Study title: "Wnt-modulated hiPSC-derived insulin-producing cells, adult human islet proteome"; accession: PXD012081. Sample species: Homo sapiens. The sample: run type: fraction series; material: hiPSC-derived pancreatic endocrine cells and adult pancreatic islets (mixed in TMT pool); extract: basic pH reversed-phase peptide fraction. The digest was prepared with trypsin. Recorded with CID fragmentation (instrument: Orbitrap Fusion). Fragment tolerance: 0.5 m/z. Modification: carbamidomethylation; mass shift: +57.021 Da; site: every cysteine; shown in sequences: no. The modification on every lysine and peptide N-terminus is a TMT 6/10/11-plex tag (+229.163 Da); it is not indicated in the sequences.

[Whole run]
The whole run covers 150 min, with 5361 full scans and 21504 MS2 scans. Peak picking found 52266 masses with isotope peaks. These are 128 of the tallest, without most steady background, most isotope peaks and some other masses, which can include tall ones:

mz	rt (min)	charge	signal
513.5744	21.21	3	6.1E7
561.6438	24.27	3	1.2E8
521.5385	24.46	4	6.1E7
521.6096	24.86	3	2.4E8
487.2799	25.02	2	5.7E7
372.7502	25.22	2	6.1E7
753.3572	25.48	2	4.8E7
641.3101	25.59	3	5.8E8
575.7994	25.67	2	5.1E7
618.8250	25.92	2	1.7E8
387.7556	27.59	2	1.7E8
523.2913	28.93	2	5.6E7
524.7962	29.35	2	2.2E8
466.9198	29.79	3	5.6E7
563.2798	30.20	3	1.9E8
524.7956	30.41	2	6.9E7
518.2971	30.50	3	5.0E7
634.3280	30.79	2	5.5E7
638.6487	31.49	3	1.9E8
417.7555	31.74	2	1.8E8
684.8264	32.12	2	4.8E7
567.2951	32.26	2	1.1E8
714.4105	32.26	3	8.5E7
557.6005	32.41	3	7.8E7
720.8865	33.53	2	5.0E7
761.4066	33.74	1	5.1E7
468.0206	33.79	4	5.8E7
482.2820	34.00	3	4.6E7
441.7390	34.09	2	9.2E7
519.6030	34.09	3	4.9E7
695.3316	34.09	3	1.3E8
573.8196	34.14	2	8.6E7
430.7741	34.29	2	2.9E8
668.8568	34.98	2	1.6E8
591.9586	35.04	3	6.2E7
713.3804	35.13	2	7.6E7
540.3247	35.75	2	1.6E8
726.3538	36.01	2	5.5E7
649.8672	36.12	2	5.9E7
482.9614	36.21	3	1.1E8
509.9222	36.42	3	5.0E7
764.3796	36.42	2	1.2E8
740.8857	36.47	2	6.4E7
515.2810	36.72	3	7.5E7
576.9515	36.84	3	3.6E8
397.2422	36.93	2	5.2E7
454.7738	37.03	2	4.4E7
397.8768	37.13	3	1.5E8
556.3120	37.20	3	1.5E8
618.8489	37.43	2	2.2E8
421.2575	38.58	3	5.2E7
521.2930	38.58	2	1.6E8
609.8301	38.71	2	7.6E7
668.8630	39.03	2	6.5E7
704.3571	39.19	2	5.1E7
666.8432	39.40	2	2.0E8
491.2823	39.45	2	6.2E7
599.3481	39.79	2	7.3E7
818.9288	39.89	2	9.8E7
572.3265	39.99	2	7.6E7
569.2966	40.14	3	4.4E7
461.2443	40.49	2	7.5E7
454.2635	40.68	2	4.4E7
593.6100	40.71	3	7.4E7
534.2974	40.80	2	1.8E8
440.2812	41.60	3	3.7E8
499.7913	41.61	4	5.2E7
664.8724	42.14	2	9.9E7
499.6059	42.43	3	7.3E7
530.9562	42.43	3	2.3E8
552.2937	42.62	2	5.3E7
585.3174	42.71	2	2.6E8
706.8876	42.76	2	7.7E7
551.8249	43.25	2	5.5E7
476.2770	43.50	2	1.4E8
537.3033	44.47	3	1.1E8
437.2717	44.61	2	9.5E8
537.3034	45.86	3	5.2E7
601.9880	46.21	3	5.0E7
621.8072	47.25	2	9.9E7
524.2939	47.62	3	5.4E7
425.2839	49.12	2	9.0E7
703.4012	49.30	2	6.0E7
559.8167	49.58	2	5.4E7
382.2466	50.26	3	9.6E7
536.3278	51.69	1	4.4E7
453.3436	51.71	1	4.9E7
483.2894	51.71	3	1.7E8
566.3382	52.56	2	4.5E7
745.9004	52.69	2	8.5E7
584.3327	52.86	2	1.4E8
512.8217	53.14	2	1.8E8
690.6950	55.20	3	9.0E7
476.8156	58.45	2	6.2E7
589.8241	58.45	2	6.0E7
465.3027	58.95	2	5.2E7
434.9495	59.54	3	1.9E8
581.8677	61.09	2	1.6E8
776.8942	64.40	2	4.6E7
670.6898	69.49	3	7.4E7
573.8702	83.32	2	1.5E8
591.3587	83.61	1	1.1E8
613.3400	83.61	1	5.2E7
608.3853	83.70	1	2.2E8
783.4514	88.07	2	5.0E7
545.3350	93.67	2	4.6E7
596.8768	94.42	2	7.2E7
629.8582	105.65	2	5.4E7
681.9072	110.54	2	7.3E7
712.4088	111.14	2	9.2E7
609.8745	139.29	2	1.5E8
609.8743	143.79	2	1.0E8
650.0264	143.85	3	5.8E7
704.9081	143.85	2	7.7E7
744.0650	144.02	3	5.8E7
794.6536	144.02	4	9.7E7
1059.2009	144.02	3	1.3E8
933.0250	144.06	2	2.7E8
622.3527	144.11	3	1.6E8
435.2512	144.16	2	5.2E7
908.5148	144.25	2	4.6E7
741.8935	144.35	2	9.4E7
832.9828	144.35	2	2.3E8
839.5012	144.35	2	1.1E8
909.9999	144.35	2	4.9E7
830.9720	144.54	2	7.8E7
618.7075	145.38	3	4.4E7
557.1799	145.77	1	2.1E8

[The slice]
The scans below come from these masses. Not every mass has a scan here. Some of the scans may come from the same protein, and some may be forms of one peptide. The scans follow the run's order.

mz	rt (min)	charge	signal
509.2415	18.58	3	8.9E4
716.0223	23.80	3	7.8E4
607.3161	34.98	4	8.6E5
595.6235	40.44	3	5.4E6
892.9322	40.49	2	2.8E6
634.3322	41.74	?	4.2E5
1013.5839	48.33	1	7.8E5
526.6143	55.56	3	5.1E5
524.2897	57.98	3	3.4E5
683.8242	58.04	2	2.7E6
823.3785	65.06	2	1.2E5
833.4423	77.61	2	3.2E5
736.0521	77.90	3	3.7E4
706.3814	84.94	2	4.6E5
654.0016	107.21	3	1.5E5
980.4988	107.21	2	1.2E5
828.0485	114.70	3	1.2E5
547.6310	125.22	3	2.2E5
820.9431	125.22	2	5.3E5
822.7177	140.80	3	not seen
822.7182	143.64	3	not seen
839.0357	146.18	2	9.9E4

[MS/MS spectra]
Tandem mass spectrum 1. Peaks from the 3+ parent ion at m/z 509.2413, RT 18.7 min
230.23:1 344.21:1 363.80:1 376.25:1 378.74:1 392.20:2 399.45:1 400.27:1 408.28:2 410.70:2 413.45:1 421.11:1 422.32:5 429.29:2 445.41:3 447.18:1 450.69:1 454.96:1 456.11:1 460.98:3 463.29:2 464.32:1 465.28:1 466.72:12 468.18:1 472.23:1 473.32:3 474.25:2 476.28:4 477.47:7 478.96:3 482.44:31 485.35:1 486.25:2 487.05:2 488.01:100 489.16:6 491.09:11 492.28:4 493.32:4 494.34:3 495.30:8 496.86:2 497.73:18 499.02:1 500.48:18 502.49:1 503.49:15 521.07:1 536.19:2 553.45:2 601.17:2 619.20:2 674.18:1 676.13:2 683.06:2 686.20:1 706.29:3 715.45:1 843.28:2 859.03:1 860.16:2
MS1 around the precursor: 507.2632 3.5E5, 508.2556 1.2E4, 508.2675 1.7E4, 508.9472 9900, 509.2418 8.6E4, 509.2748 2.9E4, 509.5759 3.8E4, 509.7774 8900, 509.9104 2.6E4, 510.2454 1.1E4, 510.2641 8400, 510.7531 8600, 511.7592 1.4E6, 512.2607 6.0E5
Peak annotations: 503.49 precursor-H2O(3+); 422.32 b5(2+); 706.29 b4; 410.70 y6(2+)
Suggested sequence: FQSNHM[Oxidation]DM[Oxidation]VR, probability 0.95

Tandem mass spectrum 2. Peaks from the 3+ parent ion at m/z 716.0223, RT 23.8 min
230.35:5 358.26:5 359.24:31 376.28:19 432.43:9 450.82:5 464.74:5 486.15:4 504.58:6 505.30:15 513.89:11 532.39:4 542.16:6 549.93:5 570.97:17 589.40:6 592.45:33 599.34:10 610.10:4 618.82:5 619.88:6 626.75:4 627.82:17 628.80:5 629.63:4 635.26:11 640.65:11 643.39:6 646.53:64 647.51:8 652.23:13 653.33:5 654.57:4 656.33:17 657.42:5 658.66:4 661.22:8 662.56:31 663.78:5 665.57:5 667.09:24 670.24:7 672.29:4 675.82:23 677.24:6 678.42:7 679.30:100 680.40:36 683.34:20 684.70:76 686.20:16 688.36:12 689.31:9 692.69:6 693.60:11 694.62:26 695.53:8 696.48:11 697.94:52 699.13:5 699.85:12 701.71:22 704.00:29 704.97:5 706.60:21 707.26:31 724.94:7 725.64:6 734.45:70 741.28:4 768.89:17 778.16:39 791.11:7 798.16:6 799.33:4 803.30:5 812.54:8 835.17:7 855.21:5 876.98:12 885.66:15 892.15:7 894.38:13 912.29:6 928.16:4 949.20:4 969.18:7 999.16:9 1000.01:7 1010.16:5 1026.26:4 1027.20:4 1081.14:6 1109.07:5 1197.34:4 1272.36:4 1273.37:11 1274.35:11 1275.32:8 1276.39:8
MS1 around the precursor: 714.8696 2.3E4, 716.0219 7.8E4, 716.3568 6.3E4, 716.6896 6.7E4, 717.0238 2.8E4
Peak annotations: 679.30 y4; 684.70 b18(2+); 734.45 b19(2+); 646.53 y14(2+); 778.16 b20(2+); 680.40 y4 M+1; 592.45 y3; 359.24 b1; 675.82 b18-H2O(2+); 376.28 y1; 627.82 b16(2+); 656.33 b17(2+) or a6; 768.89 b20-H2O(2+); 570.97 b14(2+); 885.66 y22-H2O(2+) or b22(2+); 505.30 y2; 894.38 y22(2+) or b10-H2O; 876.98 b22-H2O(2+); 513.89 b12(2+); 599.34 b15(2+) or a5; 589.40 y12(2+); 358.26 y1-H2O; 741.28 b7
Suggested sequence: EPGGGGGGGGGGGGGGGGVSSEK, probability 0.99

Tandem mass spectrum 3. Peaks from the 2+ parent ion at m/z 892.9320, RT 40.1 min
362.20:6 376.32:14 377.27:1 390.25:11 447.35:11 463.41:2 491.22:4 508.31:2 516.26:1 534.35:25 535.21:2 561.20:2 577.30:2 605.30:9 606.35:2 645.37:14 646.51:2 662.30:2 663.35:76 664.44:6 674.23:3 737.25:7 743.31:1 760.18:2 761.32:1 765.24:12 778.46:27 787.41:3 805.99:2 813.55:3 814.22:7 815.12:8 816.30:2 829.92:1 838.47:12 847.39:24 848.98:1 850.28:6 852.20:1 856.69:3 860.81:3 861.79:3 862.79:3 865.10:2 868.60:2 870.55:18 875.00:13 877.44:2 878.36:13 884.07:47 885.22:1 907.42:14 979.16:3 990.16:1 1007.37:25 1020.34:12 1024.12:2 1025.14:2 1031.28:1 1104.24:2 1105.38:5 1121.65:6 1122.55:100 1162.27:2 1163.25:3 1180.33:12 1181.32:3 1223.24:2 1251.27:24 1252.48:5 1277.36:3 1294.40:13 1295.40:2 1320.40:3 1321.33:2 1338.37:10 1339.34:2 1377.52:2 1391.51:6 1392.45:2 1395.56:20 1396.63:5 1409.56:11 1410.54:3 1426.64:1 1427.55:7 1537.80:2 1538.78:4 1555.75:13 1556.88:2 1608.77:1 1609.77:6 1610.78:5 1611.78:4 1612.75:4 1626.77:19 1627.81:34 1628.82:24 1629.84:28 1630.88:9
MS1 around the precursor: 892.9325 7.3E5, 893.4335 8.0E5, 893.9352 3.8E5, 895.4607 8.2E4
Peak annotations: 1122.55 b7; 663.35 y4; 884.07 precursor-H2O(2+); 778.46 y5; 534.35 y3; 1007.37 b6; 1251.27 b8; 1395.56 y10; 907.42 y6; 645.37 y4-H2O; 376.32 y1; 1294.40 y9; 878.36 b5; 1020.34 y7; 1180.33 y8; 765.24 b4; 1409.56 b10; 390.25 b1; 447.35 y2; 1338.37 b9; 605.30 b3; 737.25 a4; 664.44 y4 M+1; 1391.51 b10-H2O; 362.20 a1; 850.28 a5; 1396.63 y10 M+1; 1105.38 b7-NH3; 491.22 b2; 1410.54 b10 M+1; 1181.32 y8 M+1; 1320.40 b9-H2O; 1339.34 b9 M+1; 1295.40 y9 M+1; 535.21 y3 M+1; 646.51 y4-H2O M+1; 606.35 b3 M+1; 377.27 y1 M+1
Suggested sequence: CTNCLEDESAK, probability 0.99

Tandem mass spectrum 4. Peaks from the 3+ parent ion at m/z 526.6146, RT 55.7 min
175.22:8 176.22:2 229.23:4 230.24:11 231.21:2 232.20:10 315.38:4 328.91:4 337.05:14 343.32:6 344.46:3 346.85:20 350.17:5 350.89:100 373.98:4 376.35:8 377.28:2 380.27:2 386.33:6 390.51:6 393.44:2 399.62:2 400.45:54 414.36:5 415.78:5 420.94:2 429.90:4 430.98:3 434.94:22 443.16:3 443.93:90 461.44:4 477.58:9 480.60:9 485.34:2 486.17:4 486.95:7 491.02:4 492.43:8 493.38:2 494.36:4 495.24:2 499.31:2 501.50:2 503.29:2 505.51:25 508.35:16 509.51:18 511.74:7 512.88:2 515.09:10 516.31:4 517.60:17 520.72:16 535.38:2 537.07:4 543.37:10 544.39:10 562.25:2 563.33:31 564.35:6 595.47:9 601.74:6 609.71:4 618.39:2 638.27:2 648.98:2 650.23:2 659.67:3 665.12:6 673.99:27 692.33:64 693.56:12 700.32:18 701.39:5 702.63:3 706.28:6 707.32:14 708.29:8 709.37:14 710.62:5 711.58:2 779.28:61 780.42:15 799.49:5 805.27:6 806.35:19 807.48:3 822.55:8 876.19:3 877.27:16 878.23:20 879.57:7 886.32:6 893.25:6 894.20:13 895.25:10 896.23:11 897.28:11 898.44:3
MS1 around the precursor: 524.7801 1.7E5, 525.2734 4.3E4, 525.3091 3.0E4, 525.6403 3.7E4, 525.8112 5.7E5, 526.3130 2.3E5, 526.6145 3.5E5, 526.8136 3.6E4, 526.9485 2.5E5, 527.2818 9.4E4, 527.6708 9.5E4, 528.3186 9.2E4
Peak annotations: 350.89 b4(2+); 443.93 b6(2+); 692.33 y6; 779.28 y7; 400.45 b5(2+); 563.33 b3; 673.99 b10(2+); 434.94 b6-H2O(2+); 346.85 y6(2+); 878.23 y8; 700.32 b4; 508.35 y9(2+); 520.72 precursor-H2O(3+); 780.42 y7 M+1; 232.20 y2; 595.47 y5; 175.22 y1; 564.35 b3 M+1; 886.32 b6; 799.49 b5; 701.39 b4 M+1
Suggested sequence: YGLHVSPAYEGR, probability 0.99

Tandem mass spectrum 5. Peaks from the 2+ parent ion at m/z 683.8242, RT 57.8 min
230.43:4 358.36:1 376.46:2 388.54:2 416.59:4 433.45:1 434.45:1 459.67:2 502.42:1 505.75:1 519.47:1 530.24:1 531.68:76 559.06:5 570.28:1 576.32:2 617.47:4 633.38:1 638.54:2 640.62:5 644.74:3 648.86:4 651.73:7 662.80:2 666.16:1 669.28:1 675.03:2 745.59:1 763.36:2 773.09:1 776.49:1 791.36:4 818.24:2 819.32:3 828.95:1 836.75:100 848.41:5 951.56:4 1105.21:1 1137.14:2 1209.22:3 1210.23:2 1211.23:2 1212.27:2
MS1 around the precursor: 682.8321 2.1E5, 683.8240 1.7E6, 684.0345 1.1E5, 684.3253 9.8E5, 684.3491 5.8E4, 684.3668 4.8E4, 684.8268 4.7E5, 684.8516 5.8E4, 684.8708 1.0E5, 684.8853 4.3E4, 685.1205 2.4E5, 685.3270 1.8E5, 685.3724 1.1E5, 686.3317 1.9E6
Peak annotations: 836.75 y7; 531.68 b2; 848.41 b5; 416.59 b1; 791.36 b4; 951.56 y8; 576.32 y5
Suggested sequence: WDPYGPCSR, probability 0.99

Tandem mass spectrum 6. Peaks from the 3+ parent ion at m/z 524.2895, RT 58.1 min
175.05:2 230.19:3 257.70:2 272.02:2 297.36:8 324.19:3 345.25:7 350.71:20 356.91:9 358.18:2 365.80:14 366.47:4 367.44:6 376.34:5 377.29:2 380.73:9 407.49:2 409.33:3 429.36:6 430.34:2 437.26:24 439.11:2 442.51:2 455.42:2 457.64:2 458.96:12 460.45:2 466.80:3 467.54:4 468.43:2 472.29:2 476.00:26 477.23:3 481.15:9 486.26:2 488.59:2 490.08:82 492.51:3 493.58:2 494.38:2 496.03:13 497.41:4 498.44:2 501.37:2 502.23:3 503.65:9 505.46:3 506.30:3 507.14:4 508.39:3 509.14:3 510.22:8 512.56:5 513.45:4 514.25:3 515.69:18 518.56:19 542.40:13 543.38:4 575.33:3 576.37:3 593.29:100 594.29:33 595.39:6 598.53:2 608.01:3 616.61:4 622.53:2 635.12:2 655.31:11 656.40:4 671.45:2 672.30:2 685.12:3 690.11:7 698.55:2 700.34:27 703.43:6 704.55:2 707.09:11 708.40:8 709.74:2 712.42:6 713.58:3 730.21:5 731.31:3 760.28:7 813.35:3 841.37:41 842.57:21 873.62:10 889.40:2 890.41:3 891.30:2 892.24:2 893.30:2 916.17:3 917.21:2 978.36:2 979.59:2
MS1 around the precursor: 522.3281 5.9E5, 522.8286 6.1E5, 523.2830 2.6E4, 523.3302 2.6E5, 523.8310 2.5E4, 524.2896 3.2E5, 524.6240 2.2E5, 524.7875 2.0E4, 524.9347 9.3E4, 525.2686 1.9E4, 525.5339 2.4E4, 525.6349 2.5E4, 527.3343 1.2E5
Peak annotations: 593.29 y5; 490.08 b7(2+); 841.37 b6; 594.29 y5 M+1; 518.56 precursor-H2O(3+); 515.69 y9(2+); 365.80 y6(2+); 542.40 b3; 496.03 y4; 458.96 y8(2+); 655.31 b4; 481.15 b7-NH3(2+) or b7-H2O(2+); 297.36 y5(2+); 712.42 b5; 730.21 y6; 656.40 b4 M+1; 543.38 b3 M+1; 713.58 b5 M+1; 175.05 y1; 358.18 b1; 978.36 b7
Suggested sequence: QAILGEHPSSFR, probability 0.99

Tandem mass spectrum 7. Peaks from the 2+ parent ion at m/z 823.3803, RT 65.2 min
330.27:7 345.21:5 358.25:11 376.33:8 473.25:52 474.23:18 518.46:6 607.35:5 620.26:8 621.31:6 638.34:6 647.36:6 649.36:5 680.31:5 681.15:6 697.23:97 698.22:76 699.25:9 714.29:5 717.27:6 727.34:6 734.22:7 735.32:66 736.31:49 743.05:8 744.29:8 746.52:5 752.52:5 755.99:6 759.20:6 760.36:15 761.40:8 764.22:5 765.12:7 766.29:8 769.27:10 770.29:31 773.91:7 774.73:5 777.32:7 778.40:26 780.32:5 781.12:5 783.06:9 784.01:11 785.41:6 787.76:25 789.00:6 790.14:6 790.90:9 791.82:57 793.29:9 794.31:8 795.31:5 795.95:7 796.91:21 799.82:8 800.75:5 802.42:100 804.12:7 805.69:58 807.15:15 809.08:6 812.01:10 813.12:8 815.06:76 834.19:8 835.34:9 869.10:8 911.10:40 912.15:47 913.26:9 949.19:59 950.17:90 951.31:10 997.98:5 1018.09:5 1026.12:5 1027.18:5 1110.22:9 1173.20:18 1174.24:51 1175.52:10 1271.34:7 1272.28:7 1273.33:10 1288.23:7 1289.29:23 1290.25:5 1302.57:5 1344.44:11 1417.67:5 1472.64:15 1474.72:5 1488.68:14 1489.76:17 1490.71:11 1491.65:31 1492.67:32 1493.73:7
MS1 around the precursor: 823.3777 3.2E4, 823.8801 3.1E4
Peak annotations: 697.23 y5; 815.06 precursor-NH3(2+); 735.32 b4; 949.19 b6; 473.25 b2; 911.10 y7; 474.23 b2 M+1; 1173.20 y9; 358.25 b1; 812.01 y6; 834.19 b5; 620.26 b3; 1271.34 y10-NH3; 717.27 b4-H2O
Suggested sequence: QDFDVDCYAQR, probability 0.99

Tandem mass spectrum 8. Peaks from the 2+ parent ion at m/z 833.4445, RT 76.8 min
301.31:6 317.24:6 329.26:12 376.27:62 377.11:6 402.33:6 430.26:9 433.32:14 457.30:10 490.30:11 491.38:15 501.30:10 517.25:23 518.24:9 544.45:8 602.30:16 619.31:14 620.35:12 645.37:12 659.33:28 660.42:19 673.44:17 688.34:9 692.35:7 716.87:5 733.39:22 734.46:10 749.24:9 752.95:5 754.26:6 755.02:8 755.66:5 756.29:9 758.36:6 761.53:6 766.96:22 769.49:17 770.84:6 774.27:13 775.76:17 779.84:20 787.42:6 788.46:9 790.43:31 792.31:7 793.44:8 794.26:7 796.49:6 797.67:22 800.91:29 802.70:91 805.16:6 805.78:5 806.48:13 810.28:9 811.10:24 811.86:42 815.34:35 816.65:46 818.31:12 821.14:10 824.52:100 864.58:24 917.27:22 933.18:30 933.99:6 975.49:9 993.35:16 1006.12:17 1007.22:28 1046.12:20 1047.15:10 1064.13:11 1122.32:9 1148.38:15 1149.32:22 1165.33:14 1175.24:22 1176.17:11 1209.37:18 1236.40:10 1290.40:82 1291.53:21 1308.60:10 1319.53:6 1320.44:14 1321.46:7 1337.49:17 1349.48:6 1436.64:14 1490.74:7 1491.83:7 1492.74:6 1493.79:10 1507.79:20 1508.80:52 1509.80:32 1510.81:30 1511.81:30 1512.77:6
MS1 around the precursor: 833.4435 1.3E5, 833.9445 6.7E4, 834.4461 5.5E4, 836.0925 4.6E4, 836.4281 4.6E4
Peak annotations: 824.52 precursor-H2O(2+); 1290.40 b9; 376.27 y1; 933.18 b6; 864.58 y5; 733.39 y4; 1291.53 b9 M+1; 1209.37 y8; 673.44 b4; 1337.49 y9; 602.30 y3-H2O; 993.35 y6; 491.38 y2; 645.37 a4; 329.26 b1; 457.30 b2; 734.46 y4 M+1; 1122.32 y7; 975.49 y6-H2O; 544.45 b3; 301.31 a1; 933.99 b6 M+1; 1319.53 y9-H2O; 377.11 y1 M+1
Suggested sequence: VQSEEMLEDK, probability 0.99

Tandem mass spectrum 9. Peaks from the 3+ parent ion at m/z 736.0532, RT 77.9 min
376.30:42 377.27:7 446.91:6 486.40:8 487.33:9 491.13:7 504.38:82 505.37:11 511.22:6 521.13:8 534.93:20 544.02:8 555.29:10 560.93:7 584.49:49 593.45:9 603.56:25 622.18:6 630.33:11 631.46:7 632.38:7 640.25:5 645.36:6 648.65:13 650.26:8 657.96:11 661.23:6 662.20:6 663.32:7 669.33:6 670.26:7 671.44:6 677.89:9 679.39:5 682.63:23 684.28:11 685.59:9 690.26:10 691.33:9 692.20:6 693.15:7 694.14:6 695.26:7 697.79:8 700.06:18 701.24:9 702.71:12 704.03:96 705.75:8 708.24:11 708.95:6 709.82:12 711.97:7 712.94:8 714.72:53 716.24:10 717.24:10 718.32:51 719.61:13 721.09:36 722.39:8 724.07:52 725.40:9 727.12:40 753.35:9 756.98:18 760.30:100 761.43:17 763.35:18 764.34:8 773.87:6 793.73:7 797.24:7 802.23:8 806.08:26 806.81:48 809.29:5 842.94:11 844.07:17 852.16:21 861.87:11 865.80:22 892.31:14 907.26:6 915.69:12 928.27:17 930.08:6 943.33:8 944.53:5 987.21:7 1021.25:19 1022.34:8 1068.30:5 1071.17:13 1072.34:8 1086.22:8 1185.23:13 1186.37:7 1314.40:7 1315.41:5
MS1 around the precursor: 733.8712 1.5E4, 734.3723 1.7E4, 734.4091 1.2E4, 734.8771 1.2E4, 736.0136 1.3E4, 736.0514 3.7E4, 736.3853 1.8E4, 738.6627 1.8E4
Peak annotations: 760.30 b5; 504.38 y2; 724.07 y11(2+); 584.49 b10-H2O(2+); 376.30 y1; 603.56 y3; 852.16 b14(2+); 534.93 b9-H2O(2+); 1021.25 y6; 763.35 y4; 928.27 b7; 761.43 b5 M+1; 892.31 y5; 657.96 b11(2+); 505.37 y2 M+1; 842.94 b14-H2O(2+); 593.45 b10(2+); 1022.34 y6 M+1; 544.02 b9(2+); 802.23 b13(2+); 764.34 y4 M+1; 722.39 b12(2+); 377.27 y1 M+1; 661.23 b4
Suggested sequence: QSTDVPAGTVEECVQK, probability 0.99

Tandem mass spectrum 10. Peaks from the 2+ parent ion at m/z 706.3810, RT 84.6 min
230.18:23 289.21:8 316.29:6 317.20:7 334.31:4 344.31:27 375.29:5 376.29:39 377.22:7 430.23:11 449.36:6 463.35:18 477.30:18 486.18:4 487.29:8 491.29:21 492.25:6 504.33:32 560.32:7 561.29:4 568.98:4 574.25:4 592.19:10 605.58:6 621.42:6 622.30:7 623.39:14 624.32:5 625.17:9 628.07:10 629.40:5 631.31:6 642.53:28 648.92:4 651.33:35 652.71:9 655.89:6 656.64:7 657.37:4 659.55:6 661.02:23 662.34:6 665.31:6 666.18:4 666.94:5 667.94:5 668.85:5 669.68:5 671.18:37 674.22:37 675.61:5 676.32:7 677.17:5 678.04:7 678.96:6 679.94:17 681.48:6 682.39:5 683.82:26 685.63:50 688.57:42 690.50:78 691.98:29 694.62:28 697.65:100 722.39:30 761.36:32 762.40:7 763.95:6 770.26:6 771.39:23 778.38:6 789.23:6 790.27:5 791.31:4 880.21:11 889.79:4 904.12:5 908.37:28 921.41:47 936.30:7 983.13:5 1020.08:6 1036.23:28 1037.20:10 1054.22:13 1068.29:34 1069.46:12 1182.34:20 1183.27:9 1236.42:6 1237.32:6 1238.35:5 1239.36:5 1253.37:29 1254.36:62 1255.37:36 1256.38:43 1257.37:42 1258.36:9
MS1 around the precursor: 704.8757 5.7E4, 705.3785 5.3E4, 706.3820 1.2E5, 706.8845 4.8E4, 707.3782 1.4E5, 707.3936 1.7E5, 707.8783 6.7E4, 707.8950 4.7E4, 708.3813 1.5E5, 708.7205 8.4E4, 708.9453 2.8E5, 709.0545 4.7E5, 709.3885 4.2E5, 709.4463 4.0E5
Peak annotations: 697.65 precursor-H2O(2+); 690.50 y3; 921.41 y5; 376.29 y1; 651.33 b3; 1068.29 y6; 504.33 y2; 761.36 y4; 722.39 b4; 908.37 b5; 344.31 b1; 491.29 b2; 463.35 a2; 623.39 a3; 1069.46 y6 M+1; 487.29 y2-NH3; 762.40 y4 M+1; 377.22 y1 M+1; 316.29 a1; 492.25 b2 M+1
Suggested sequence: NFCAWQK, probability 0.99

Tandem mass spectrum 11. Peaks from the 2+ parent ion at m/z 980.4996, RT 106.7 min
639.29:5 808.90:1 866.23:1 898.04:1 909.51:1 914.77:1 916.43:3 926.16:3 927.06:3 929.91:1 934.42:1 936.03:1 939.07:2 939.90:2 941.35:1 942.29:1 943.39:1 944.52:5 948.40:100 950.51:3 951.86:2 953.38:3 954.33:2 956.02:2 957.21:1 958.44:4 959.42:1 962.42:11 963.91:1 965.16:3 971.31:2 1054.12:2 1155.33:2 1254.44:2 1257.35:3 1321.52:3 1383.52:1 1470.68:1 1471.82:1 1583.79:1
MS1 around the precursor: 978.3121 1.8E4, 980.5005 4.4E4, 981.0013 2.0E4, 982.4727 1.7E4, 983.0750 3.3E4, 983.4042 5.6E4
Peak annotations: 639.29 y5; 1321.52 b11; 1155.33 y11; 1254.44 y12
Suggested sequence: M[Oxidation]ISEVTGGVSDTISYR, probability 0.90

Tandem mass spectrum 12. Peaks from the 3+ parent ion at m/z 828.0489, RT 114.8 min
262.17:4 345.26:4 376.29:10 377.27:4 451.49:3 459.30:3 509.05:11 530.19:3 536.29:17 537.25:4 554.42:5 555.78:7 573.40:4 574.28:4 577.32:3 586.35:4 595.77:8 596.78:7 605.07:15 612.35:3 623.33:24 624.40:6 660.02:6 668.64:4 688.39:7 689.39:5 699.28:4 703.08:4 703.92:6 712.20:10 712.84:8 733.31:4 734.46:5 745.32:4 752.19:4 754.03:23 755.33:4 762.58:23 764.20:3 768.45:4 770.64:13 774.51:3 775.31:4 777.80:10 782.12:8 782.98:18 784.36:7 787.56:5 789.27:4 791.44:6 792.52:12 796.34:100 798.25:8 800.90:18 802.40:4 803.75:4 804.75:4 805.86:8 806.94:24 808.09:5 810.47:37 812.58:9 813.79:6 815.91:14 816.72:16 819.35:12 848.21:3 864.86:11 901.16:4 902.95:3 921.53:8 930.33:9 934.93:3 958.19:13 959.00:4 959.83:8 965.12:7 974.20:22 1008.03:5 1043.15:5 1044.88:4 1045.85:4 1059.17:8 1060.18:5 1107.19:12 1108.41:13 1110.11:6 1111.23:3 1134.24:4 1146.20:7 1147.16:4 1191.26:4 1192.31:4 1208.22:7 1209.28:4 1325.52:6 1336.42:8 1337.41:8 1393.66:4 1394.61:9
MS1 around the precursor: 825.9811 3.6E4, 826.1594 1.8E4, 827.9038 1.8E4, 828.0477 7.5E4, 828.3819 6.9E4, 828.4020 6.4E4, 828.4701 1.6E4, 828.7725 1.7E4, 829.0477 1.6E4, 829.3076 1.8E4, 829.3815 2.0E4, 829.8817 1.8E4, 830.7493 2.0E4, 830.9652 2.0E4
Peak annotations: 623.33 y3; 762.58 b11(2+); 754.03 b11-H2O(2+) or y4; 974.20 b15(2+); 536.29 y2; 605.07 b8(2+) or y3-H2O; 958.19 y6; 1107.19 b7; 864.86 b13(2+); 376.29 y1; 712.20 b10(2+); 930.33 b14(2+); 1337.41 b9 M+1; 1336.42 b9; 595.77 b8-H2O(2+); 688.39 y10(2+); 624.40 y3 M+1; 537.25 y2 M+1; 901.16 y5; 733.31 b4; 586.35 b3; 959.00 y6 M+1; 848.21 b5
Suggested sequence: GLWM[Oxidation]DCVTQSTGM[Oxidation]MSCK, probability 0.70; alternatively GLWM[Oxidation]DCVTQSTGMM[Oxidation]SCK, probability 0.25

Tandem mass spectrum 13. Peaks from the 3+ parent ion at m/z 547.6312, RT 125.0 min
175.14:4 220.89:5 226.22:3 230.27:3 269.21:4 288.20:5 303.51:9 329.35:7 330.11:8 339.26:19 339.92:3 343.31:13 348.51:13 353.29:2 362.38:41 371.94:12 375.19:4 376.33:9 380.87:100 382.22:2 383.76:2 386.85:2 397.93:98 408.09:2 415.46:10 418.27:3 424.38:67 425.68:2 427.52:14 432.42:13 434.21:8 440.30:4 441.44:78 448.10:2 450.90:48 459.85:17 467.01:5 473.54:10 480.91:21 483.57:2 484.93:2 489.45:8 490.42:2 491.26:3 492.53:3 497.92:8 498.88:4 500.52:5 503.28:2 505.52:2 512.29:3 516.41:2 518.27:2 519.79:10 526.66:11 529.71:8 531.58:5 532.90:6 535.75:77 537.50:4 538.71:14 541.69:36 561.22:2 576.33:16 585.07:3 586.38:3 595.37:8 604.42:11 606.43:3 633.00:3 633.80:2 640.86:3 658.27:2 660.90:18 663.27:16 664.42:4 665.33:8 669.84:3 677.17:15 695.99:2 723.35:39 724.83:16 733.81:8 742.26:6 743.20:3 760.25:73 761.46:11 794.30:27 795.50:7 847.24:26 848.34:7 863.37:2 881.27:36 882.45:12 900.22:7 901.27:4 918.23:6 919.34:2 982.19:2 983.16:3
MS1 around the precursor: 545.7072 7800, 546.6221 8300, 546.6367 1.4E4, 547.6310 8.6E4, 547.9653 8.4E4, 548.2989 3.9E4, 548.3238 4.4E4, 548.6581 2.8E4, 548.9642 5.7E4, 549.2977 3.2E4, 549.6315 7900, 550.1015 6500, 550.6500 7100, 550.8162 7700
Peak annotations: 380.87 y6(2+); 441.44 b6(2+); 760.25 y6; 424.38 y7(2+); 723.35 b4; 541.69 precursor-H2O(3+); 881.27 b6; 794.30 b5; 847.24 y7; 480.91 b7-H2O(2+); 660.90 b10-H2O(2+); 459.85 y8(2+); 724.83 b11-H2O(2+); 663.27 y5; 432.42 b6-H2O(2+); 343.31 b1; 882.45 b6 M+1; 604.42 b9(2+); 434.21 y3; 733.81 b11(2+); 848.34 y7 M+1; 795.50 b5 M+1; 918.23 y8; 175.14 y1; 440.30 b2; 664.42 y5 M+1; 919.34 y8 M+1
Suggested sequence: LPPWASPQTMQR, probability 0.99

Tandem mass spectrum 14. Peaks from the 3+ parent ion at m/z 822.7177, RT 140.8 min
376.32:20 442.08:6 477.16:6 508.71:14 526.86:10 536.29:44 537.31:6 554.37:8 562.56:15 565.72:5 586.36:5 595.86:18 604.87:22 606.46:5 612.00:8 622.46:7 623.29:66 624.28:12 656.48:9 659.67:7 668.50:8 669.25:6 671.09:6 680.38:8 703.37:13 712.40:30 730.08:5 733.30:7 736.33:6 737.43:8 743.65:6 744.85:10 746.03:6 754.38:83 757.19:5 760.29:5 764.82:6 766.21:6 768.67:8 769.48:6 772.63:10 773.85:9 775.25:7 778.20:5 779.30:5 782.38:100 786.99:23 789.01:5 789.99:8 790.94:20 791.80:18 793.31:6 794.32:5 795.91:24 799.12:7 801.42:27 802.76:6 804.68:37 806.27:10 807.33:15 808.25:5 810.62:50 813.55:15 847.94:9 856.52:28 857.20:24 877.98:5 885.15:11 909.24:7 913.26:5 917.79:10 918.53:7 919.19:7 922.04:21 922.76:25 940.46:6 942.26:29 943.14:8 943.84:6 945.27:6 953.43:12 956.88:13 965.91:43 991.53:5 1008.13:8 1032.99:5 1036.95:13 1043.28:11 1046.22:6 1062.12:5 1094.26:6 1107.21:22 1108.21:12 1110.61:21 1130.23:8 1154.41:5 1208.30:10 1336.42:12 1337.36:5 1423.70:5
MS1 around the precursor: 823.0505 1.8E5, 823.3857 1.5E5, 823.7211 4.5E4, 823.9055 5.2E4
Peak annotations: 782.38 b12-H2O(2+); 754.38 y4; 623.29 y3; 536.29 y2; 965.91 b15(2+); 712.40 b10(2+); 942.26 y6; 922.76 b14(2+); 857.20 b13(2+); 604.87 b8(2+); 376.32 y1; 595.86 b8-H2O(2+); 1036.95 b16-H2O(2+); 703.37 b10-H2O(2+); 956.88 b15-H2O(2+); 1336.42 b9; 624.28 y3 M+1; 885.15 y5; 1043.28 y7; 847.94 b13-H2O(2+); 943.14 y6 M+1; 680.38 y10(2+); 733.30 b4; 537.31 y2 M+1; 736.33 y4-H2O; 1423.70 b10; 586.36 b3; 730.08 y11(2+); 1337.36 b9 M+1; 565.72 y8(2+)
Suggested sequence: GLWM[Oxidation]DCVTQSTGMMSCK, probability 0.99

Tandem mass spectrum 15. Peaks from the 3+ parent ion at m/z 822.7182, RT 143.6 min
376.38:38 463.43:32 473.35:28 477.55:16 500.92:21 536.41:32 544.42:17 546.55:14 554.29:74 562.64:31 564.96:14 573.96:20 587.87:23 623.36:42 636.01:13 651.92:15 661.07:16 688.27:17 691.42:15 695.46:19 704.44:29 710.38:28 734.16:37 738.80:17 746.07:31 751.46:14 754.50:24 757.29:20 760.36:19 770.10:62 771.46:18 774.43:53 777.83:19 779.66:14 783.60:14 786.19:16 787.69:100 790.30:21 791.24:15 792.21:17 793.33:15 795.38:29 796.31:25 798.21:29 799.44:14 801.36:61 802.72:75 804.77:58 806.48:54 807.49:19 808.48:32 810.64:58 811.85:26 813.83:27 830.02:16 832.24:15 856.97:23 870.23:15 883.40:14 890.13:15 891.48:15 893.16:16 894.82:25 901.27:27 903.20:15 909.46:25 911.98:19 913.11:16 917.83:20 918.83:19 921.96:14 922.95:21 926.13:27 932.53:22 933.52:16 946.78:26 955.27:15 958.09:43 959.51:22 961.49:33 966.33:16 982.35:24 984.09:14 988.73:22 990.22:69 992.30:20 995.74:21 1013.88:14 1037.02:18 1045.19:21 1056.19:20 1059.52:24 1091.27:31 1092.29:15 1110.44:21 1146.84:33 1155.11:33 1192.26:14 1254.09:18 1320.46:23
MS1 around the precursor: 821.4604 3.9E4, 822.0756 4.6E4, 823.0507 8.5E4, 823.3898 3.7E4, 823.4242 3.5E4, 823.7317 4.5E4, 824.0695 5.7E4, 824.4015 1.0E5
The same precursor as scan 14, but 3 min later. A modification may sit on another residue here, which would move the fragments between the two sites. The peaks in common include that scan's y1, y2 and y3.
Peak annotations: 770.10 y4; 774.43 b12-H2O(2+); 623.36 y3; 376.38 y1; 536.41 y2; 746.07 b11-H2O(2+); 704.44 b10(2+); 901.27 y5; 1059.52 y7; 573.96 y8(2+); 688.27 y10(2+); 661.07 b9(2+); 783.60 b12(2+)
Suggested sequence: GLWMDCVTQSTGMM[Oxidation]SCK, probability 0.50; alternatively GLWMDCVTQSTGM[Oxidation]MSCK, probability 0.50

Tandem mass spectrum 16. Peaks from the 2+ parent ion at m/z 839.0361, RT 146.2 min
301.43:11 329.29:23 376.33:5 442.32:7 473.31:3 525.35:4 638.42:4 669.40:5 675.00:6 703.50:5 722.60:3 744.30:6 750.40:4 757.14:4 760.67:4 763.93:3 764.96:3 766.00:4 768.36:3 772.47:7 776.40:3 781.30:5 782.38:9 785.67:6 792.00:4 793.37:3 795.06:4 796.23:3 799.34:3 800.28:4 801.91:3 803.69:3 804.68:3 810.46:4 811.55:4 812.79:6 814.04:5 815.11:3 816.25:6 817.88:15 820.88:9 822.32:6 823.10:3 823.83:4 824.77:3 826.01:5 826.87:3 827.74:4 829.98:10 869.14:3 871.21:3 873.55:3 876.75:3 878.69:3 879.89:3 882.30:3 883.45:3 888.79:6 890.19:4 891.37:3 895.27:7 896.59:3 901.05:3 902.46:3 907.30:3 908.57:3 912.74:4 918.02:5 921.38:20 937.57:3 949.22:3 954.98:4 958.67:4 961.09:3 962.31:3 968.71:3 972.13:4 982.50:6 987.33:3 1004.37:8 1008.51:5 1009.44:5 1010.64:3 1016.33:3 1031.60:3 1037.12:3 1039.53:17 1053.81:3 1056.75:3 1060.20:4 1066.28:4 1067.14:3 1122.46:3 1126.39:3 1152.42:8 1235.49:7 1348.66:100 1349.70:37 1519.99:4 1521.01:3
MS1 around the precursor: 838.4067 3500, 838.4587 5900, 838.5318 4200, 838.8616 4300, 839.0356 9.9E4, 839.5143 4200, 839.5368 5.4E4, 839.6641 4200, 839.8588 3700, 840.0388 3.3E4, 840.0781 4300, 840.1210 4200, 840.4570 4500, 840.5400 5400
Peak annotations: 1348.66 y13; 1349.70 y13 M+1; 329.29 b1; 1039.53 y10; 301.43 a1; 829.98 precursor-H2O(2+); 782.38 b6 or y7; 1152.42 y11; 442.32 y4; 982.50 y9; 669.40 y6; 1008.51 b8; 638.42 b4; 525.35 b3; 1122.46 b9
Suggested sequence: VPVLGSLLNLPGIR, probability 0.99

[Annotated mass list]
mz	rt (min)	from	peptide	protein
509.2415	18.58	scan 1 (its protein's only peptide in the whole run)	FQSNHM[Oxidation]DM[Oxidation]VR	MTHFS (rests on one peptide)
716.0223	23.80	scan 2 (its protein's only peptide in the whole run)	EPGGGGGGGGGGGGGGGGVSSEK	ZNF503 (rests on one peptide)
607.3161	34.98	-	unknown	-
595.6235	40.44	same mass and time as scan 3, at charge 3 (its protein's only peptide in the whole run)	CTNCLEDESAK	CLDN4 (rests on one peptide)
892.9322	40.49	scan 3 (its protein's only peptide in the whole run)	CTNCLEDESAK	CLDN4 (rests on one peptide)
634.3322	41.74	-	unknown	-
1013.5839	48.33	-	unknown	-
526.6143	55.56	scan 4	YGLHVSPAYEGR	NECTIN4
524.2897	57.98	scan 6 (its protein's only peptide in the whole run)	QAILGEHPSSFR	HNRNPLL (rests on one peptide)
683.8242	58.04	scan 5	WDPYGPCSR	ADAMTS15
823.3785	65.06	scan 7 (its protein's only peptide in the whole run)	QDFDVDCYAQR	RAPGEF1 (rests on one peptide)
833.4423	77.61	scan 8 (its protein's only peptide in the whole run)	VQSEEMLEDK	DHX37 (rests on one peptide)
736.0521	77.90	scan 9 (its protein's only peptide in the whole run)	QSTDVPAGTVEECVQK	DNAJC24 (rests on one peptide)
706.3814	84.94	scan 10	NFCAWQK	ADAMTS15
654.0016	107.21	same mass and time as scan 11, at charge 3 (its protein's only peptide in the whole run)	M[Oxidation]ISEVTGGVSDTISYR	AIF1L (rests on one peptide)
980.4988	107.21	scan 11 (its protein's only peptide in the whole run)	M[Oxidation]ISEVTGGVSDTISYR	AIF1L (rests on one peptide)
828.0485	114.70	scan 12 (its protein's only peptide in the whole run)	GLWM[Oxidation]DCVTQSTGM[Oxidation]MSCK (site uncertain)	CLDN7 (rests on one peptide)
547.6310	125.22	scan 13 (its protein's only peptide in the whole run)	LPPWASPQTMQR	ACP2 (rests on one peptide)
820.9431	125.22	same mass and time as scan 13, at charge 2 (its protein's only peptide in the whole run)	LPPWASPQTMQR	ACP2 (rests on one peptide)
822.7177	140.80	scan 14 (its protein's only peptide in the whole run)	GLWM[Oxidation]DCVTQSTGMMSCK	CLDN7 (rests on one peptide)
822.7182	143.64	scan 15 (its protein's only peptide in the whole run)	GLWMDCVTQSTGMM[Oxidation]SCK (site uncertain)	CLDN7 (rests on one peptide)
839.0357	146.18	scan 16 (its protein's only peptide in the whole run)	VPVLGSLLNLPGIR	GOLT1B (rests on one peptide)

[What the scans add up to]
- Scans 5 and 10: 2 peptides of A disintegrin and metalloproteinase with thrombospondin motifs 15 (ADAMTS15, Q8TE58). These scans cover residues 291-297 and 522-530 of its 950 residues.